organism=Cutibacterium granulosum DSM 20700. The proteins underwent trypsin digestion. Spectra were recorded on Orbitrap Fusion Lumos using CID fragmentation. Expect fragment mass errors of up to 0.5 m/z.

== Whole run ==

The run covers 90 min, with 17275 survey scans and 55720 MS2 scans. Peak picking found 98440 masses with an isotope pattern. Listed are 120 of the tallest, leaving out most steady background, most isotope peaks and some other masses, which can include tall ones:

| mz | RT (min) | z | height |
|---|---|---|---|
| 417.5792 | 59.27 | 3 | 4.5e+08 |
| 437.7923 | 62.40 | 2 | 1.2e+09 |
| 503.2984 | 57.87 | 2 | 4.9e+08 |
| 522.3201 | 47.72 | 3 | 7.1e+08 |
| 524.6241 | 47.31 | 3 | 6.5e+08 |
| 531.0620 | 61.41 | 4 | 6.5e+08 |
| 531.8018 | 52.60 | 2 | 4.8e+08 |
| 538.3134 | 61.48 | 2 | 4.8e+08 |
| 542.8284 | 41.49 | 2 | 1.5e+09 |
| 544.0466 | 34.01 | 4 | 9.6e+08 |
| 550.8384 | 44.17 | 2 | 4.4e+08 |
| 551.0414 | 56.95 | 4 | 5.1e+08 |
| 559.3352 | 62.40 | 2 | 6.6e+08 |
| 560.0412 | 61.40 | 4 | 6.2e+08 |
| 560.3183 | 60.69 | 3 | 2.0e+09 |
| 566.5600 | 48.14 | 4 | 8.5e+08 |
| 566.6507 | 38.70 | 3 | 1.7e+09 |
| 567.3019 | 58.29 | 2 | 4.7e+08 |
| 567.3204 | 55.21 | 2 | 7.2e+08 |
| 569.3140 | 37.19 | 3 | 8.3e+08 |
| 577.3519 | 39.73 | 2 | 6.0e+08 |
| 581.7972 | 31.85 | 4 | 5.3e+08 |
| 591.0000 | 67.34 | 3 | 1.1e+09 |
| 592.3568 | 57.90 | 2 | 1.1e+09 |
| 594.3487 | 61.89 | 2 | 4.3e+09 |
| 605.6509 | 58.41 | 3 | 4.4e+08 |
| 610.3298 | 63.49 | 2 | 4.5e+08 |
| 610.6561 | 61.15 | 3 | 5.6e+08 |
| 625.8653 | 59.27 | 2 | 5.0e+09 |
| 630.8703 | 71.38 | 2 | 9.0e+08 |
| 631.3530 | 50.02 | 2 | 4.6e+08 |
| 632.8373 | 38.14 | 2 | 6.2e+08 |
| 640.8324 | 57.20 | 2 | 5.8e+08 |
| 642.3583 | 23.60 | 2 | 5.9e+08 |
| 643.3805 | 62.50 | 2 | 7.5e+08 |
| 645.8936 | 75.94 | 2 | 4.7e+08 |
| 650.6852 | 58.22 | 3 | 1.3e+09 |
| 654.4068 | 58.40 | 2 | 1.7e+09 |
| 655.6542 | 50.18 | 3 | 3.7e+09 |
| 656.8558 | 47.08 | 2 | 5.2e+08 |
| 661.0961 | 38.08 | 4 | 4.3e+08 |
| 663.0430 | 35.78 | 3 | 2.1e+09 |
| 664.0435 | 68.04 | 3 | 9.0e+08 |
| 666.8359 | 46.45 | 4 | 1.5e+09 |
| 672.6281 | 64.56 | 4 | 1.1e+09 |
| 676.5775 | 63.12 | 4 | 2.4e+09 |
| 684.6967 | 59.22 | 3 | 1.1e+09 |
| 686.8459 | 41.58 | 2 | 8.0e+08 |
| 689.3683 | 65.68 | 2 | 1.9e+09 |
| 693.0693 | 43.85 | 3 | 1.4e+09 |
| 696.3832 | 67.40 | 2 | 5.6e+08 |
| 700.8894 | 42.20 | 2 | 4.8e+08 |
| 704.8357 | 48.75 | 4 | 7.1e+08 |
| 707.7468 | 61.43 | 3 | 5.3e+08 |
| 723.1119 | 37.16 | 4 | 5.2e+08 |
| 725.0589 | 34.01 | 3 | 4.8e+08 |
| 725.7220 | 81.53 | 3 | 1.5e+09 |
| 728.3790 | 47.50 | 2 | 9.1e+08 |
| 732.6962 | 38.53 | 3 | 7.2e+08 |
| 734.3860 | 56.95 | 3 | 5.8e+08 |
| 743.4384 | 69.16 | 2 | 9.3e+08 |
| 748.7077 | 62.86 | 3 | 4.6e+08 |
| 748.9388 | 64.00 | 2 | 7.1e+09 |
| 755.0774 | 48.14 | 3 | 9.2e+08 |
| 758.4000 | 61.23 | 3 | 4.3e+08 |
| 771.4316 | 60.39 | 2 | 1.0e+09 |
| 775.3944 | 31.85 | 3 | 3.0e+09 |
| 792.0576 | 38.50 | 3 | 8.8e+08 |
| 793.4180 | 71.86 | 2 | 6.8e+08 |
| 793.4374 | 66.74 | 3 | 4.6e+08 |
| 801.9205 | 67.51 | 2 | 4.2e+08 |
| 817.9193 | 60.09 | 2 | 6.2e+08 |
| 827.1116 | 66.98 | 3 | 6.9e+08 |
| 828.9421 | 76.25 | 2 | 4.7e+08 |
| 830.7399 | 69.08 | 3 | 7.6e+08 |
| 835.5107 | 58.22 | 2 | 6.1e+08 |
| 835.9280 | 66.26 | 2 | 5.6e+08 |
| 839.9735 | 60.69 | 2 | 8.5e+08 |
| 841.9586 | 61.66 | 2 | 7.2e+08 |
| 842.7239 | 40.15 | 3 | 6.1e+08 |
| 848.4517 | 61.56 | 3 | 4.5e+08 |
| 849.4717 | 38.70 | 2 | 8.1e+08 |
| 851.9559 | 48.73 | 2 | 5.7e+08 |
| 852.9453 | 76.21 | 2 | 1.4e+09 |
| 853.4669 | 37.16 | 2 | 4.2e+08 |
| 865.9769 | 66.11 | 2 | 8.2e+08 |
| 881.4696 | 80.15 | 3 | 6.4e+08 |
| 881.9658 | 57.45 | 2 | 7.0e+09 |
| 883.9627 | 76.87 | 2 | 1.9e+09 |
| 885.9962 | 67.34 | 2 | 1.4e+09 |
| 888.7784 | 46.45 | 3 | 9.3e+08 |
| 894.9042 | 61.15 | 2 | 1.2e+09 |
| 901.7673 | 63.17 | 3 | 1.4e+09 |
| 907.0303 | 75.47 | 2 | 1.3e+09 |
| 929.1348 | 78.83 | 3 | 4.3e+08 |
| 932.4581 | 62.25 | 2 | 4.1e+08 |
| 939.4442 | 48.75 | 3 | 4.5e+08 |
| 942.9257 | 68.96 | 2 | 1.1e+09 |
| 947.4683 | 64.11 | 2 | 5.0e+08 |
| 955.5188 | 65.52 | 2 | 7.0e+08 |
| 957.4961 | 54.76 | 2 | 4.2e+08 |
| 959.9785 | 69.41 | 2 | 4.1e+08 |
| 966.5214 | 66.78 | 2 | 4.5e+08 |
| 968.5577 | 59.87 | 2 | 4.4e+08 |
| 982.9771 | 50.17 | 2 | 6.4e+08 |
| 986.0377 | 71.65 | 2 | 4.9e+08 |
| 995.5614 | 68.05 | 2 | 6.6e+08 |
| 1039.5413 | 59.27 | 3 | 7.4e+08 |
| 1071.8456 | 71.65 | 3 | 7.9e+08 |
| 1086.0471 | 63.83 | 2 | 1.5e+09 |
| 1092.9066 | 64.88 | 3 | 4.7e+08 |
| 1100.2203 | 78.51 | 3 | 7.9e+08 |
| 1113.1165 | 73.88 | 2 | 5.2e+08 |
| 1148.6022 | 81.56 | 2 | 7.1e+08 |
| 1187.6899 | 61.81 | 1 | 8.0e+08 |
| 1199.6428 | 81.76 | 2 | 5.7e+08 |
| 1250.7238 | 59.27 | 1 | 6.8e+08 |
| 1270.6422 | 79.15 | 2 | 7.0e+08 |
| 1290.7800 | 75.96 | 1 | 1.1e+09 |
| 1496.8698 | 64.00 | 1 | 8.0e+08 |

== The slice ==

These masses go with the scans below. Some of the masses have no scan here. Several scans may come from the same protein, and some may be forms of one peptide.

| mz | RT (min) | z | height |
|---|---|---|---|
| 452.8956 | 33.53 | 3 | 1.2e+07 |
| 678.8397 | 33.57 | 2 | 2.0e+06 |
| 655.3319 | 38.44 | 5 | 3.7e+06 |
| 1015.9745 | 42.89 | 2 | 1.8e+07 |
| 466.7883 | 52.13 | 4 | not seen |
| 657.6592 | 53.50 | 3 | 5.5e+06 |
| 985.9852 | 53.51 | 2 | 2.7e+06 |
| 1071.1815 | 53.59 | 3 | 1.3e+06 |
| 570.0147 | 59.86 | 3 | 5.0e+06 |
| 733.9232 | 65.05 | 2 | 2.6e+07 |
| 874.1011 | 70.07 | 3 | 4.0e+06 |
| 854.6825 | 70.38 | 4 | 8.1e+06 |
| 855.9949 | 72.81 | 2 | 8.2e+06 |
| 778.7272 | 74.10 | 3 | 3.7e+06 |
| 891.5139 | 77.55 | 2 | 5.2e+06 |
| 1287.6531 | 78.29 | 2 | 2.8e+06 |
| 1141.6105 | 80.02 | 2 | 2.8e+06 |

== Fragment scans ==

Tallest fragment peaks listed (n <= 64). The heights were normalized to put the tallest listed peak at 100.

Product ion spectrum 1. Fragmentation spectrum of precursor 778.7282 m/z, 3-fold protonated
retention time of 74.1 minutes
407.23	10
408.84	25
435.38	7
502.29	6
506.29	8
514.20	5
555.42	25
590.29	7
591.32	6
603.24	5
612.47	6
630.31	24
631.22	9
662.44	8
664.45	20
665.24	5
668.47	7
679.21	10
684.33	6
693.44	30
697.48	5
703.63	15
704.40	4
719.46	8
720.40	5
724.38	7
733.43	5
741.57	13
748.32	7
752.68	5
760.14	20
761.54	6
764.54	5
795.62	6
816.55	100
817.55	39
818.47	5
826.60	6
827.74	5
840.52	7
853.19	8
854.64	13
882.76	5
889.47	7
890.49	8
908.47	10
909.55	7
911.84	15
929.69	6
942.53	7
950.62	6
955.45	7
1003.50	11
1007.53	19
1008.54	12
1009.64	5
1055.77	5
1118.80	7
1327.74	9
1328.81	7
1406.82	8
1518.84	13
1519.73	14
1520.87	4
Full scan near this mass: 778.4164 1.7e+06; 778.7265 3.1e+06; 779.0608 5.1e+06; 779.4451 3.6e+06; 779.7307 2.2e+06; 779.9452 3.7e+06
Ions assigned: 435.38 is y_3+ +FLR, 506.29 is y_4+ +A, 662.44 is y_6+ +GV, 719.46 is y_7+ +G, 816.55 is y_8+ +P, 408.84 is y_8++, 929.69 is y_9+ +L, 697.48 is y_13++, 853.19 is y_16++ +PLT, 502.29 is b_5+, 630.31 is b_6+ +Q, 840.52 is b_8+ +PL, 703.63 is b_13++, 1518.84 is b_14+ +L, 760.14 is b_14++, 950.62 is b_19++, 908.47 is y_17-NH3++ or y_17-H2O++, 631.22 is b_6+ isotope, 720.40 is y_7+ isotope, 817.55 is y_8+ isotope, 1519.73 is b_14+ isotope
Ranked matches:
1. VTDADQPLTSDDFLPGGVAFLR, probability 0.99

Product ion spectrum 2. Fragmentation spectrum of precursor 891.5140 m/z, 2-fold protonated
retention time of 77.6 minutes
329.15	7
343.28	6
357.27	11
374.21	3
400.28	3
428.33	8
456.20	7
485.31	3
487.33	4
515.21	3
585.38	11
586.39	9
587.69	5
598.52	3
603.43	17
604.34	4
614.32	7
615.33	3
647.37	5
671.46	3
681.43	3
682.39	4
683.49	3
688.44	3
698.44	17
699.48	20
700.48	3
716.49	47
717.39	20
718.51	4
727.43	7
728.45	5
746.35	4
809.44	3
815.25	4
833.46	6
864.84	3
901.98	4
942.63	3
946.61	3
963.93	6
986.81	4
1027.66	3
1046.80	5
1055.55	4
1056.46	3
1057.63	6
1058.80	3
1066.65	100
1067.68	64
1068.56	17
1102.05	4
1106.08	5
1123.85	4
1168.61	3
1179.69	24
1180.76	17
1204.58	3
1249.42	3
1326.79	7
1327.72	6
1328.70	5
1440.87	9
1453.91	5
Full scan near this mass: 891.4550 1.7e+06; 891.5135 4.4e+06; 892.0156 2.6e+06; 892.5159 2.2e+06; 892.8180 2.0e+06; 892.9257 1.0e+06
Ions assigned: 329.15 is y_3+ +GPR, 400.28 is y_4+ +A, 614.32 is y_6+ +DV, 727.43 is y_7+ +I, 485.31 is y_9++ +EL, 1066.65 is y_10+ +P, 1179.69 is y_11+ +I, 1326.79 is y_12+ +F, 343.28 is b_3+ +TQL, 456.20 is b_4+ +L, 603.43 is b_5+ +F, 716.49 is b_6+ +I, 942.63 is b_8+ +PE, 1055.55 is b_9+ +L, 1168.61 is b_10+ +I, 1453.91 is b_13+ +DVA, 585.38 is b_5-H2O+, 698.44 is b_6-H2O+, 699.48 is b_6-NH3+, 428.33 is a_4+, 688.44 is a_6+, 1027.66 is a_9+, 604.34 is b_5+ isotope, 615.33 is y_6+ isotope, 700.48 is b_6-NH3+ isotope, 717.39 is b_6+ isotope, 1056.46 is b_9+ isotope, 1067.68 is y_10+ isotope, 1180.76 is y_11+ isotope, 1327.72 is y_12+ isotope
Ranked matches:
1. TQLLFIPELIDVAGPR, probability 0.99

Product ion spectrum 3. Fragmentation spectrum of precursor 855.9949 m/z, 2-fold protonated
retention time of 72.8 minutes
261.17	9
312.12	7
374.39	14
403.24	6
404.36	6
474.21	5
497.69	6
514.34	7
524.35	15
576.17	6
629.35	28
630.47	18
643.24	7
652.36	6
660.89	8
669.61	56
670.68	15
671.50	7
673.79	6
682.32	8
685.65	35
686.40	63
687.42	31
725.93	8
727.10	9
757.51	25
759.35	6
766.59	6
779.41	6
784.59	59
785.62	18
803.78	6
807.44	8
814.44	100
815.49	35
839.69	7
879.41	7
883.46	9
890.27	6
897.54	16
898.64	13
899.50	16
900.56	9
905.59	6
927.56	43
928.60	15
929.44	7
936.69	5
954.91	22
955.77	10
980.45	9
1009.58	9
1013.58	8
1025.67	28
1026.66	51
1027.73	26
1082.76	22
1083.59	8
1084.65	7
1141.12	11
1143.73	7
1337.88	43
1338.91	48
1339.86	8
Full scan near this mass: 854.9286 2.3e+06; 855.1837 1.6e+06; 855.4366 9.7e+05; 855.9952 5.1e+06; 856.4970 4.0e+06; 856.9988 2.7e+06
Ions assigned: 403.24 is y_3+ +VER, 629.35 is y_5+ +PE, 686.40 is y_6+ +G, 757.51 is y_7+ +A, 814.44 is y_8+ +G, 927.56 is y_9+ +I, 1026.66 is y_10+ +V, 1337.88 is y_13+ +PTL, 669.61 is y_13++, 725.93 is y_14++ +I, 261.17 is b_2+ +FL, 374.39 is b_3+ +I, 685.65 is b_6+ +PTL, 784.59 is b_7+ +V, 897.54 is b_8+ +I, 1025.67 is b_10+ +GA, 1082.76 is b_11+ +G, 514.34 is y_4-H2O+, 1009.58 is y_10-NH3+, 766.59 is b_7-H2O+, 936.69 is b_9-H2O+, 687.42 is y_6+ isotope, 785.62 is b_7+ isotope, 815.49 is y_8+ isotope, 928.60 is y_9+ isotope, 1027.73 is y_10+ isotope, 1083.59 is b_11+ isotope
Ranked matches:
1. FLIPTLVIGAGPEVER, probability 0.99

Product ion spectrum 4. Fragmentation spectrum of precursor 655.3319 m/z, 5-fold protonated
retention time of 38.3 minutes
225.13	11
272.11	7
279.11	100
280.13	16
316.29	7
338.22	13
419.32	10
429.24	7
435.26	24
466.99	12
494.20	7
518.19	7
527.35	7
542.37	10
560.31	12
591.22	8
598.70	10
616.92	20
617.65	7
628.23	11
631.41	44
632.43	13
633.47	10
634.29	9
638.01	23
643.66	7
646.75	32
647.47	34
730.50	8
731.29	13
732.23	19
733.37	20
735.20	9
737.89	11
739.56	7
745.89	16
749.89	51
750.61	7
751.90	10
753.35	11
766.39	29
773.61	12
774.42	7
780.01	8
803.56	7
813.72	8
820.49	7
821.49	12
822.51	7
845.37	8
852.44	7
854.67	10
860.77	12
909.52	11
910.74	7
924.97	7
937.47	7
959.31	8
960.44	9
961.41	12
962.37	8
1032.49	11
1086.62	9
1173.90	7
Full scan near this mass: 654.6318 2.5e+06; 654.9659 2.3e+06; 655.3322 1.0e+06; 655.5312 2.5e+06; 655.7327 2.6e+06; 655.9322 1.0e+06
Ions assigned: none made
Ranked matches: unassigned

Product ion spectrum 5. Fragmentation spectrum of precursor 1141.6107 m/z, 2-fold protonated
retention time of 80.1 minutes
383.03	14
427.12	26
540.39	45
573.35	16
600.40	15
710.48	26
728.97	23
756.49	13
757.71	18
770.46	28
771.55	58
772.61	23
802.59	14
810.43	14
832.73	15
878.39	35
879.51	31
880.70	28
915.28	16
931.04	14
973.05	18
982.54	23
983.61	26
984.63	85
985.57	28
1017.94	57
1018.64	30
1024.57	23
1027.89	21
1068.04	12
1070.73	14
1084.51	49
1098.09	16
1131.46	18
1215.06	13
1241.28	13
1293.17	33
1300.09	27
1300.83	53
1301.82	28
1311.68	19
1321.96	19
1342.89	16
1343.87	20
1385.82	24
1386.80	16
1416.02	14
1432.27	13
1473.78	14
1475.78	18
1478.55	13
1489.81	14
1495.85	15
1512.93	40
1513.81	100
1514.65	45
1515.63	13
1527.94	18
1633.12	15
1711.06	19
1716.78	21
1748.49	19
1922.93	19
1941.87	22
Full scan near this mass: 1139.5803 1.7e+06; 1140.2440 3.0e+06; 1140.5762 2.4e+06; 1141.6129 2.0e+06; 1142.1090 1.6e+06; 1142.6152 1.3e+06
Ions assigned: none made
Ranked matches: no confident match

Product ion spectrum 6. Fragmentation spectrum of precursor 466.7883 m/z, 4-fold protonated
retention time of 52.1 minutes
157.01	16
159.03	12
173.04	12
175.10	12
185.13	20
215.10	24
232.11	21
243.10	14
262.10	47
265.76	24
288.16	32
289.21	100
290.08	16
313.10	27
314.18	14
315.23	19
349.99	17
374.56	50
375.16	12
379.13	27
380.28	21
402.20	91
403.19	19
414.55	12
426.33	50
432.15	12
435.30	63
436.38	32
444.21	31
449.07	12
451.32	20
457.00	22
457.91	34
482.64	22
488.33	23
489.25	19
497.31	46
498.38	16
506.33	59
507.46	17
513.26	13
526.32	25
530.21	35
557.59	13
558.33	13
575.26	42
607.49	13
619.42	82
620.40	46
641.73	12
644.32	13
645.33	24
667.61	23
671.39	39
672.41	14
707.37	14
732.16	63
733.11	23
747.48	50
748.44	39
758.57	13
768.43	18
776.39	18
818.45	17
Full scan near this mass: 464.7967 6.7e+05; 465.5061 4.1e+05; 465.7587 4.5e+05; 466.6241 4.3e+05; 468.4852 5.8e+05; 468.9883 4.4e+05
Ions assigned: 175.10 is y_1+ +R, 232.11 is y_2+ +G, 289.21 is y_3+ +G, 402.20 is y_4+ +I, 530.21 is y_5+ +Q, 265.76 is y_5++, 444.21 is y_8++ +GLW, 707.37 is b_6+, 575.26 is b_11++, 732.16 is b_13++ +WQ, 215.10 is y_2-NH3+, 513.26 is y_5-NH3+, 159.03 is Imm-W, 403.19 is y_4+ isotope
Ranked matches:
1. RLLVKPGITGLWQIGGR, probability 0.99

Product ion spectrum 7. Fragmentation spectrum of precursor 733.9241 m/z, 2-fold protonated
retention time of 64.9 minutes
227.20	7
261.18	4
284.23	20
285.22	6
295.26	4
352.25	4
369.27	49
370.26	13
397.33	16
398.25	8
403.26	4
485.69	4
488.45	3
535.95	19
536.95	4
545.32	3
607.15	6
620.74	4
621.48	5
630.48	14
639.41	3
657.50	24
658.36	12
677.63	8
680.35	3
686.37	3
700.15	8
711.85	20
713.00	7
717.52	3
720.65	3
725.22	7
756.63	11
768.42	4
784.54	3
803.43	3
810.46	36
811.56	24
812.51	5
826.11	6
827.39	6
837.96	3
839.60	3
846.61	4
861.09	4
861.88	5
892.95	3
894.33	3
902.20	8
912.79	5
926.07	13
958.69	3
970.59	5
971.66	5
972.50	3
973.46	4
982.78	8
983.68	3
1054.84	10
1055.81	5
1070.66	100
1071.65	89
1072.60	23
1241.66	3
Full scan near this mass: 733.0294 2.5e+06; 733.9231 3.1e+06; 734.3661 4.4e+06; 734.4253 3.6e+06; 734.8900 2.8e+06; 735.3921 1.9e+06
Ions assigned: 403.26 is y_3+ +IDR, 810.46 is y_8+, 973.46 is y_9+ +Y, 1070.66 is y_10+ +P, 535.95 is y_10++, 677.63 is y_13++ +LGL, 227.20 is b_2+ +LL, 284.23 is b_3+ +G, 397.33 is b_4+ +L, 657.50 is b_6+ +PY, 369.27 is a_4+, 658.36 is b_6+ isotope
Ranked matches:
1. LLGLPYPGGPVIDR, probability 0.99

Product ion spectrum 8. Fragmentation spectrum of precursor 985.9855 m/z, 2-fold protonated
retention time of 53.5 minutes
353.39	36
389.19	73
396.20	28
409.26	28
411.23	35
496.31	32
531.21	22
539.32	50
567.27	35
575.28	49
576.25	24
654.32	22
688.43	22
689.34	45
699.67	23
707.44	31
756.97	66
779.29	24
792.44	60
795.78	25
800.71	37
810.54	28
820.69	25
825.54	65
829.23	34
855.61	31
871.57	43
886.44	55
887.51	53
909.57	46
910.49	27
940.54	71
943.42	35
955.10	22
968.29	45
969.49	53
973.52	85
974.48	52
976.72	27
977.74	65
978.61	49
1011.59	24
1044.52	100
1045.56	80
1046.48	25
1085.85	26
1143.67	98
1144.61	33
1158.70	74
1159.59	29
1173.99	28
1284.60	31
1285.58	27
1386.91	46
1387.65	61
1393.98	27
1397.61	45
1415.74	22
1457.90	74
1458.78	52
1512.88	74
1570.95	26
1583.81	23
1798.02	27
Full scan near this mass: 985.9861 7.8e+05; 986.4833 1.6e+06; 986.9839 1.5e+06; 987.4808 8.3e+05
Ions assigned: 411.23 is y_3+ +HVR, 539.32 is y_4+ +Q, 886.44 is y_7+ +SME, 973.52 is y_8+ +S, 1044.52 is y_9+ +A, 1143.67 is y_10+ +V, 1457.90 is y_13+ +ANE, 1570.95 is y_14+ +L, 496.31 is b_5-H2O+, 567.27 is b_6-H2O+, 810.54 is b_8-H2O+, 909.57 is b_9-H2O+, 1415.74 is b_14-NH3+, 974.48 is y_8+ isotope, 1045.56 is y_9+ isotope, 1144.61 is y_10+ isotope, 1458.78 is y_13+ isotope
Ranked matches:
1. GTELLANEVASSMEQHVR, probability 0.99

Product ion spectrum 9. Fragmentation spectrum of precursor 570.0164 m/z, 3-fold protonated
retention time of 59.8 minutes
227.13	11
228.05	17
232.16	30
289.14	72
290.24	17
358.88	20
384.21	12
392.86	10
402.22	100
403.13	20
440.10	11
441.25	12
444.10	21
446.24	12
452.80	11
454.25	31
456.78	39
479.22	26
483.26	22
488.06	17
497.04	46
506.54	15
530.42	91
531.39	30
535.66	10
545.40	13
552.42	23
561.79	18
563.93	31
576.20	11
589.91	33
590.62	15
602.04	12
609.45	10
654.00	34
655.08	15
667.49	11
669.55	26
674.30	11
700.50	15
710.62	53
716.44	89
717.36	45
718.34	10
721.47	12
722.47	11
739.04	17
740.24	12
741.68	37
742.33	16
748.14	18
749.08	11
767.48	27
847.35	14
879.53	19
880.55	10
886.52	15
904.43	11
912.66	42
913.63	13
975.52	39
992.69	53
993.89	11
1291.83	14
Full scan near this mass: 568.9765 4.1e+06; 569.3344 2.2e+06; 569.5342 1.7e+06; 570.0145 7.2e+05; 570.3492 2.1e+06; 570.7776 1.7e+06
Relative to scan 6, this peptide measures about 156.10 Da lighter. Recurring here: that scan's y_2+, y_3+, y_4+, y_5+ and y_8++. Moved by the same mass, divided by the ion's charge: scan 6's b_11++ to 497.04 (b_10++ here), b_13++ to 654.00 (b_12++ here).
Ions assigned: 232.16 is y_2+ +GR, 289.14 is y_3+ +G, 402.22 is y_4+ +I, 530.42 is y_5+ +Q, 716.44 is y_6+ +W, 358.88 is y_6++, 886.52 is y_8+ +GL, 444.10 is y_8++, 741.68 is y_14++, 227.13 is b_2+ +LL, 454.25 is b_4+ +VK, 721.47 is b_7+ +PGI, 879.53 is b_9+ +TG, 992.69 is b_10+ +L, 497.04 is b_10++, 589.91 is b_11++ +W, 654.00 is b_12++ +Q, 710.62 is b_13++ +I, 739.04 is b_14++ +G, 767.48 is b_15++ +G, 384.21 is y_4-H2O+, 488.06 is b_10-H2O++, 563.93 is parent-H2O+++, 403.13 is y_4+ isotope, 531.39 is y_5+ isotope, 717.36 is y_6+ isotope, 880.55 is b_9+ isotope
Ranked matches:
1. LLVKPGITGLWQIGGR, probability 0.99

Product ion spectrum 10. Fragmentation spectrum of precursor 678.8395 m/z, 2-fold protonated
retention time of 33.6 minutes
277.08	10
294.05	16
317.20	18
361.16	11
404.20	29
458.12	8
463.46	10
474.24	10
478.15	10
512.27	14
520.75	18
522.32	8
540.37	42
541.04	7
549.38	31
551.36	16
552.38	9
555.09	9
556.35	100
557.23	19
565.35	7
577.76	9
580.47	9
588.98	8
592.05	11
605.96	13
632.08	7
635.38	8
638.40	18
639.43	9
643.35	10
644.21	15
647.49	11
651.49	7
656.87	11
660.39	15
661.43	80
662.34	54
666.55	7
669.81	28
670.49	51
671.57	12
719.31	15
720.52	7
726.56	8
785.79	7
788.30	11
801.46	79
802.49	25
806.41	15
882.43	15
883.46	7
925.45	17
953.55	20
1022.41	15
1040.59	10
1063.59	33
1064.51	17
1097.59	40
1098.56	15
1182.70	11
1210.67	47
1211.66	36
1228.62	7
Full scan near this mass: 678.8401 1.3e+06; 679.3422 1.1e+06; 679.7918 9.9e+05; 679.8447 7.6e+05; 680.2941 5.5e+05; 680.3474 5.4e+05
Ions assigned: 317.20 is y_3+ +GLK, 404.20 is y_4+ +S, 551.36 is y_5+ +F, 638.40 is y_6+ +S, 801.46 is y_7+ +Y, 1063.59 is y_9+ +FD, 294.05 is b_2+ +HR, 556.35 is b_4+ +FD, 719.31 is b_5+ +Y, 806.41 is b_6+ +S, 953.55 is b_7+ +F, 1040.59 is b_8+ +S, 1097.59 is b_9+ +G, 549.38 is b_9++, 1210.67 is b_10+ +L, 605.96 is b_10++, 277.08 is b_2-NH3+, 788.30 is b_6-H2O+, 1022.41 is b_8-H2O+, 669.81 is parent-H2O++, 557.23 is b_4+ isotope, 639.43 is y_6+ isotope, 802.49 is y_7+ isotope, 1064.51 is y_9+ isotope, 1098.56 is b_9+ isotope, 1211.66 is b_10+ isotope
Ranked matches:
1. HRFDYSFSGLK, probability 0.99

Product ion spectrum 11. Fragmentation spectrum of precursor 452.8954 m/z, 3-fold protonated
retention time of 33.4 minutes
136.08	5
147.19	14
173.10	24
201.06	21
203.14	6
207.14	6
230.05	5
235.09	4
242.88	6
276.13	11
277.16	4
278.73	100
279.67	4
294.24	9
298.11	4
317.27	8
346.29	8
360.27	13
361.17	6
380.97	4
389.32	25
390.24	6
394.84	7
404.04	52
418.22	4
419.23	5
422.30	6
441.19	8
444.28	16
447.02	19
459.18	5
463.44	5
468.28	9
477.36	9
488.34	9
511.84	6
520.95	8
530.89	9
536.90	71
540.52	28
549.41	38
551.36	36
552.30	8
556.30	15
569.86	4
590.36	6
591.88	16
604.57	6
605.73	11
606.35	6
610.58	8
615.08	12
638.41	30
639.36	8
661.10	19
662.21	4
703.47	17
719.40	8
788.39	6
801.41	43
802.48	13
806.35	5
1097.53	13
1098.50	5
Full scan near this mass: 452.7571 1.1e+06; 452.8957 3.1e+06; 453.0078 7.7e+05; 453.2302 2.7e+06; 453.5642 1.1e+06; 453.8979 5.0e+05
The same neutral mass as scan 10, in a different charge state and at about the same time. The peaks in common include that scan's b_6+, b_9+, b_9++, b_10++, y_3+, y_5+, y_6+ and y_7+.
Ions assigned: 147.19 is y_1+ +K, 317.27 is y_3+ +GL, 551.36 is y_5+ +FS, 638.41 is y_6+ +S, 801.41 is y_7+ +Y, 610.58 is y_10++ +RFD, 294.24 is b_2+ +HR, 441.19 is b_3+ +F, 556.30 is b_4+ +D, 278.73 is b_4++, 719.40 is b_5+ +Y, 360.27 is b_5++, 806.35 is b_6+ +S, 404.04 is b_6++, 477.36 is b_7++ +F, 520.95 is b_8++ +S, 1097.53 is b_9+ +G, 549.41 is b_9++, 605.73 is b_10++ +L, 788.39 is b_6-H2O+, 394.84 is b_6-H2O++, 468.28 is b_7-H2O++, 511.84 is b_8-H2O++, 540.52 is b_9-H2O++, 276.13 is y_5++ or b_2-H2O+, 447.02 is parent-H2O+++, 136.08 is Imm-Y, 552.30 is y_5+ isotope, 639.36 is y_6+ isotope, 802.48 is y_7+ isotope, 1098.50 is b_9+ isotope
Ranked matches:
1. HRFDYSFSGLK, probability 0.99

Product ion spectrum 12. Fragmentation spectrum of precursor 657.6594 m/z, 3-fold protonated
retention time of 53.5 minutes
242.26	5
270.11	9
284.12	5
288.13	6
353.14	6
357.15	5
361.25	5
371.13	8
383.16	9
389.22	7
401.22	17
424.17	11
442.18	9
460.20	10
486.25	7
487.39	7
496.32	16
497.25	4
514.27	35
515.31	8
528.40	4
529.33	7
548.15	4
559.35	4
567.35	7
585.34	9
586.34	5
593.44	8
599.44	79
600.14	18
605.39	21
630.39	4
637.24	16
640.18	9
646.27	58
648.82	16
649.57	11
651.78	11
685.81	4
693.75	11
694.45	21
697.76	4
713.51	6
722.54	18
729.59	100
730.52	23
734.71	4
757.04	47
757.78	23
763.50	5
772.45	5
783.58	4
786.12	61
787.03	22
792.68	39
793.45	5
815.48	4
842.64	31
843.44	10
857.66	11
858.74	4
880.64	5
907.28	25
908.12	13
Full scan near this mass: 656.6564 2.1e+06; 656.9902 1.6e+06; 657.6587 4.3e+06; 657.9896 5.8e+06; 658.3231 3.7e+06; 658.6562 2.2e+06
Ions assigned: 637.24 is y_11++, 693.75 is y_12++ +N, 729.59 is y_13++ +A, 786.12 is y_14++ +L, 842.64 is y_15++ +L, 907.28 is y_16++ +E, 288.13 is b_3+ +GTE, 401.22 is b_4+ +L, 514.27 is b_5+ +L, 585.34 is b_6+ +A, 383.16 is b_4-H2O+, 496.32 is b_5-H2O+, 567.35 is b_6-H2O+, 270.11 is b_3-H2O+ or y_4++, 651.78 is parent-H2O+++, 497.25 is b_5-H2O+ isotope, 515.31 is b_5+ isotope, 586.34 is b_6+ isotope
Ranked matches:
1. GTELLANEVASSMEQHVR, probability 0.90

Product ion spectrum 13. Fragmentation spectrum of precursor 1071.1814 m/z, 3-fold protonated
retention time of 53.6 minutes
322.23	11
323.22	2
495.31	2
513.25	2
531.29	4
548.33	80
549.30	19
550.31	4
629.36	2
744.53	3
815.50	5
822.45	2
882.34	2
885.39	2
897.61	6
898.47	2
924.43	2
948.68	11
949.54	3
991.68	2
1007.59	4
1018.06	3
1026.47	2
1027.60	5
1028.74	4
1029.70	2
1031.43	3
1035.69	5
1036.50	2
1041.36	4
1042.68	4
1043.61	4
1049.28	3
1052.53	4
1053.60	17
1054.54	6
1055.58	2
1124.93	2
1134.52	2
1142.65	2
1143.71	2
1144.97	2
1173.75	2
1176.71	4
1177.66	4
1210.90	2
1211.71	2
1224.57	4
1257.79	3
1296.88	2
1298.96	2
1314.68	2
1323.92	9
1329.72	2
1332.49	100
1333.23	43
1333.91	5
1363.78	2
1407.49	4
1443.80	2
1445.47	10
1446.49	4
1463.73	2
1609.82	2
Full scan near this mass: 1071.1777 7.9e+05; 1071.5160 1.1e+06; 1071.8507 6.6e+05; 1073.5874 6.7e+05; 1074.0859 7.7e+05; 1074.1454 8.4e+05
Ions assigned: none made
Ranked matches: no confident match

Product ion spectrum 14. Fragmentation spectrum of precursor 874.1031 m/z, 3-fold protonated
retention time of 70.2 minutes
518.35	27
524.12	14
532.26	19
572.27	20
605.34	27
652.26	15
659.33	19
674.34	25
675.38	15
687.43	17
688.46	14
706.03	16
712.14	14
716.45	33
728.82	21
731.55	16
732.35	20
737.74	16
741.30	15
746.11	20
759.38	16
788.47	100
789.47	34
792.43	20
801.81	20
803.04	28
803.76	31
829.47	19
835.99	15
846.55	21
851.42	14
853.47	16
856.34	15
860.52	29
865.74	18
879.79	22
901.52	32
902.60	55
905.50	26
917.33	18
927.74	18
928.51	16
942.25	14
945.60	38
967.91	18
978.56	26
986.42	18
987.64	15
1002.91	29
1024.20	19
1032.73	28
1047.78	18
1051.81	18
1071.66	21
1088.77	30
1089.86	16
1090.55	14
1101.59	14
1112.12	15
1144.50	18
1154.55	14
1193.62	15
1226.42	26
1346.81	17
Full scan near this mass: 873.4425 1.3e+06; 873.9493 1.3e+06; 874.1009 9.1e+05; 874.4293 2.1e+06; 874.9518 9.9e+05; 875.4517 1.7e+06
Ions assigned: 518.35 is y_5+, 674.34 is y_7+ +GV, 731.55 is y_8+ +G, 788.47 is y_9+ +G, 901.52 is y_10+ +I, 687.43 is b_6+, 1193.62 is b_10+, 803.76 is b_13++ +EHF, 860.52 is b_14++ +L, 945.60 is b_16++ +IG, 659.33 is a_6+, 917.33 is y_17++ or b_15++, 789.47 is y_9+ isotope
Ranked matches:
1. AVDLC[Carbamidomethyl]QTYELEHFLIGGGVAANSR, probability 0.90

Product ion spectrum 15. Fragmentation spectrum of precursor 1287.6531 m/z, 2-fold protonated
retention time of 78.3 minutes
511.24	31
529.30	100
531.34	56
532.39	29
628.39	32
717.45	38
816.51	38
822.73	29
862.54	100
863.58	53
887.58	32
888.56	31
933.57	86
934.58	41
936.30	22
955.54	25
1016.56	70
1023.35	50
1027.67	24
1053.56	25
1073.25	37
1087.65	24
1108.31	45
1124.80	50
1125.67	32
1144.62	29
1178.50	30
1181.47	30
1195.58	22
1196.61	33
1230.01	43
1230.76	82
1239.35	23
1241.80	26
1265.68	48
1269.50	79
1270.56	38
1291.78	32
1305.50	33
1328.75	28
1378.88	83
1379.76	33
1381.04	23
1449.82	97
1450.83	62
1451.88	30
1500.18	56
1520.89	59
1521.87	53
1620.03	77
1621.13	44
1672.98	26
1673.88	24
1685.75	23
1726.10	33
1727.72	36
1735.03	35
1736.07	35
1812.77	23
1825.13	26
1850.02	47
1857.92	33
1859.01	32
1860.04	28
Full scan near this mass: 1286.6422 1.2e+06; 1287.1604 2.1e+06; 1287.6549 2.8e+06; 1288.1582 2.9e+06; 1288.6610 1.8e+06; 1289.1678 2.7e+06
Ions assigned: 531.34 is y_5+, 717.45 is y_7+ +AD, 816.51 is y_8+ +V, 887.58 is y_9+ +A, 1016.56 is y_10+ +E, 1144.62 is y_11+ +Q, 1291.78 is y_12+ +F, 1378.88 is y_13+ +S, 1449.82 is y_14+ +A, 1520.89 is y_15+ +A, 1620.03 is y_16+ +V, 1735.03 is y_17+ +D, 1850.02 is y_18+ +N[Deamidated], 1073.25 is y_21++ +VPV, 529.30 is b_5+, 955.54 is b_9+, 1196.61 is b_12+ +VAA, 1857.92 is b_18+, 511.24 is b_5-H2O+, 1265.68 is b_13-H2O+, 1379.76 is y_13+ isotope, 1450.83 is y_14+ isotope, 1521.87 is y_15+ isotope, 1621.13 is y_16+ isotope, 1736.07 is y_17+ isotope, 1859.01 is b_18+ isotope
Ranked matches:
1. DGKEVPVN[Deamidated]DVAASFQEAVADVLTAK, probability 0.90

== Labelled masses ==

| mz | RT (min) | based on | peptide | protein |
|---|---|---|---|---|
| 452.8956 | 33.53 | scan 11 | HRFDYSFSGLK | tsaD |
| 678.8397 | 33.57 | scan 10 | HRFDYSFSGLK | tsaD |
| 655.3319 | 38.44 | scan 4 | unknown | - |
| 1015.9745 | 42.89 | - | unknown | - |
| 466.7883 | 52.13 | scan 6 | RLLVKPGITGLWQIGGR | Sugar transferase (U1GBS5) |
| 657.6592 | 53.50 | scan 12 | GTELLANEVASSMEQHVR | tsaD |
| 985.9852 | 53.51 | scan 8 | GTELLANEVASSMEQHVR | tsaD |
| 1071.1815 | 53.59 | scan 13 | unknown | - |
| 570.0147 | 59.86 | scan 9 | LLVKPGITGLWQIGGR | Sugar transferase (U1GBS5) |
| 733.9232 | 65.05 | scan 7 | LLGLPYPGGPVIDR | tsaD |
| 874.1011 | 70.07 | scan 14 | AVDLC[Carbamidomethyl]QTYELEHFLIGGGVAANSR | tsaD |
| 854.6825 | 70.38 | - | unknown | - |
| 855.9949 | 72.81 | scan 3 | FLIPTLVIGAGPEVER | Sugar transferase (U1GBS5) |
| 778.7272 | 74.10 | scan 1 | VTDADQPLTSDDFLPGGVAFLR | tyrS |
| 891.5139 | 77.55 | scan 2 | TQLLFIPELIDVAGPR | Sugar transferase (U1GBS5) |
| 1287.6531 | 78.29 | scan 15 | DGKEVPVN[Deamidated]DVAASFQEAVADVLTAK | tsaD |
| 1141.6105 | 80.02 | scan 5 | unknown | - |

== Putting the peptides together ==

- Scans 2, 3, 6 and 9: 4 peptides of Sugar transferase (H641_07712, U1GBS5). These scans cover residues 124-139, 217-232 and 394-410 of its 452 residues.
- Scans 7, 8, 10, 11, 12, 14 and 15: 5 peptides of tRNA N6-adenosine threonylcarbamoyltransferase (tsaD, A0A9X5LV26). These scans cover residues 23-40, 175-188, 213-223 and 236-284 of its 347 residues.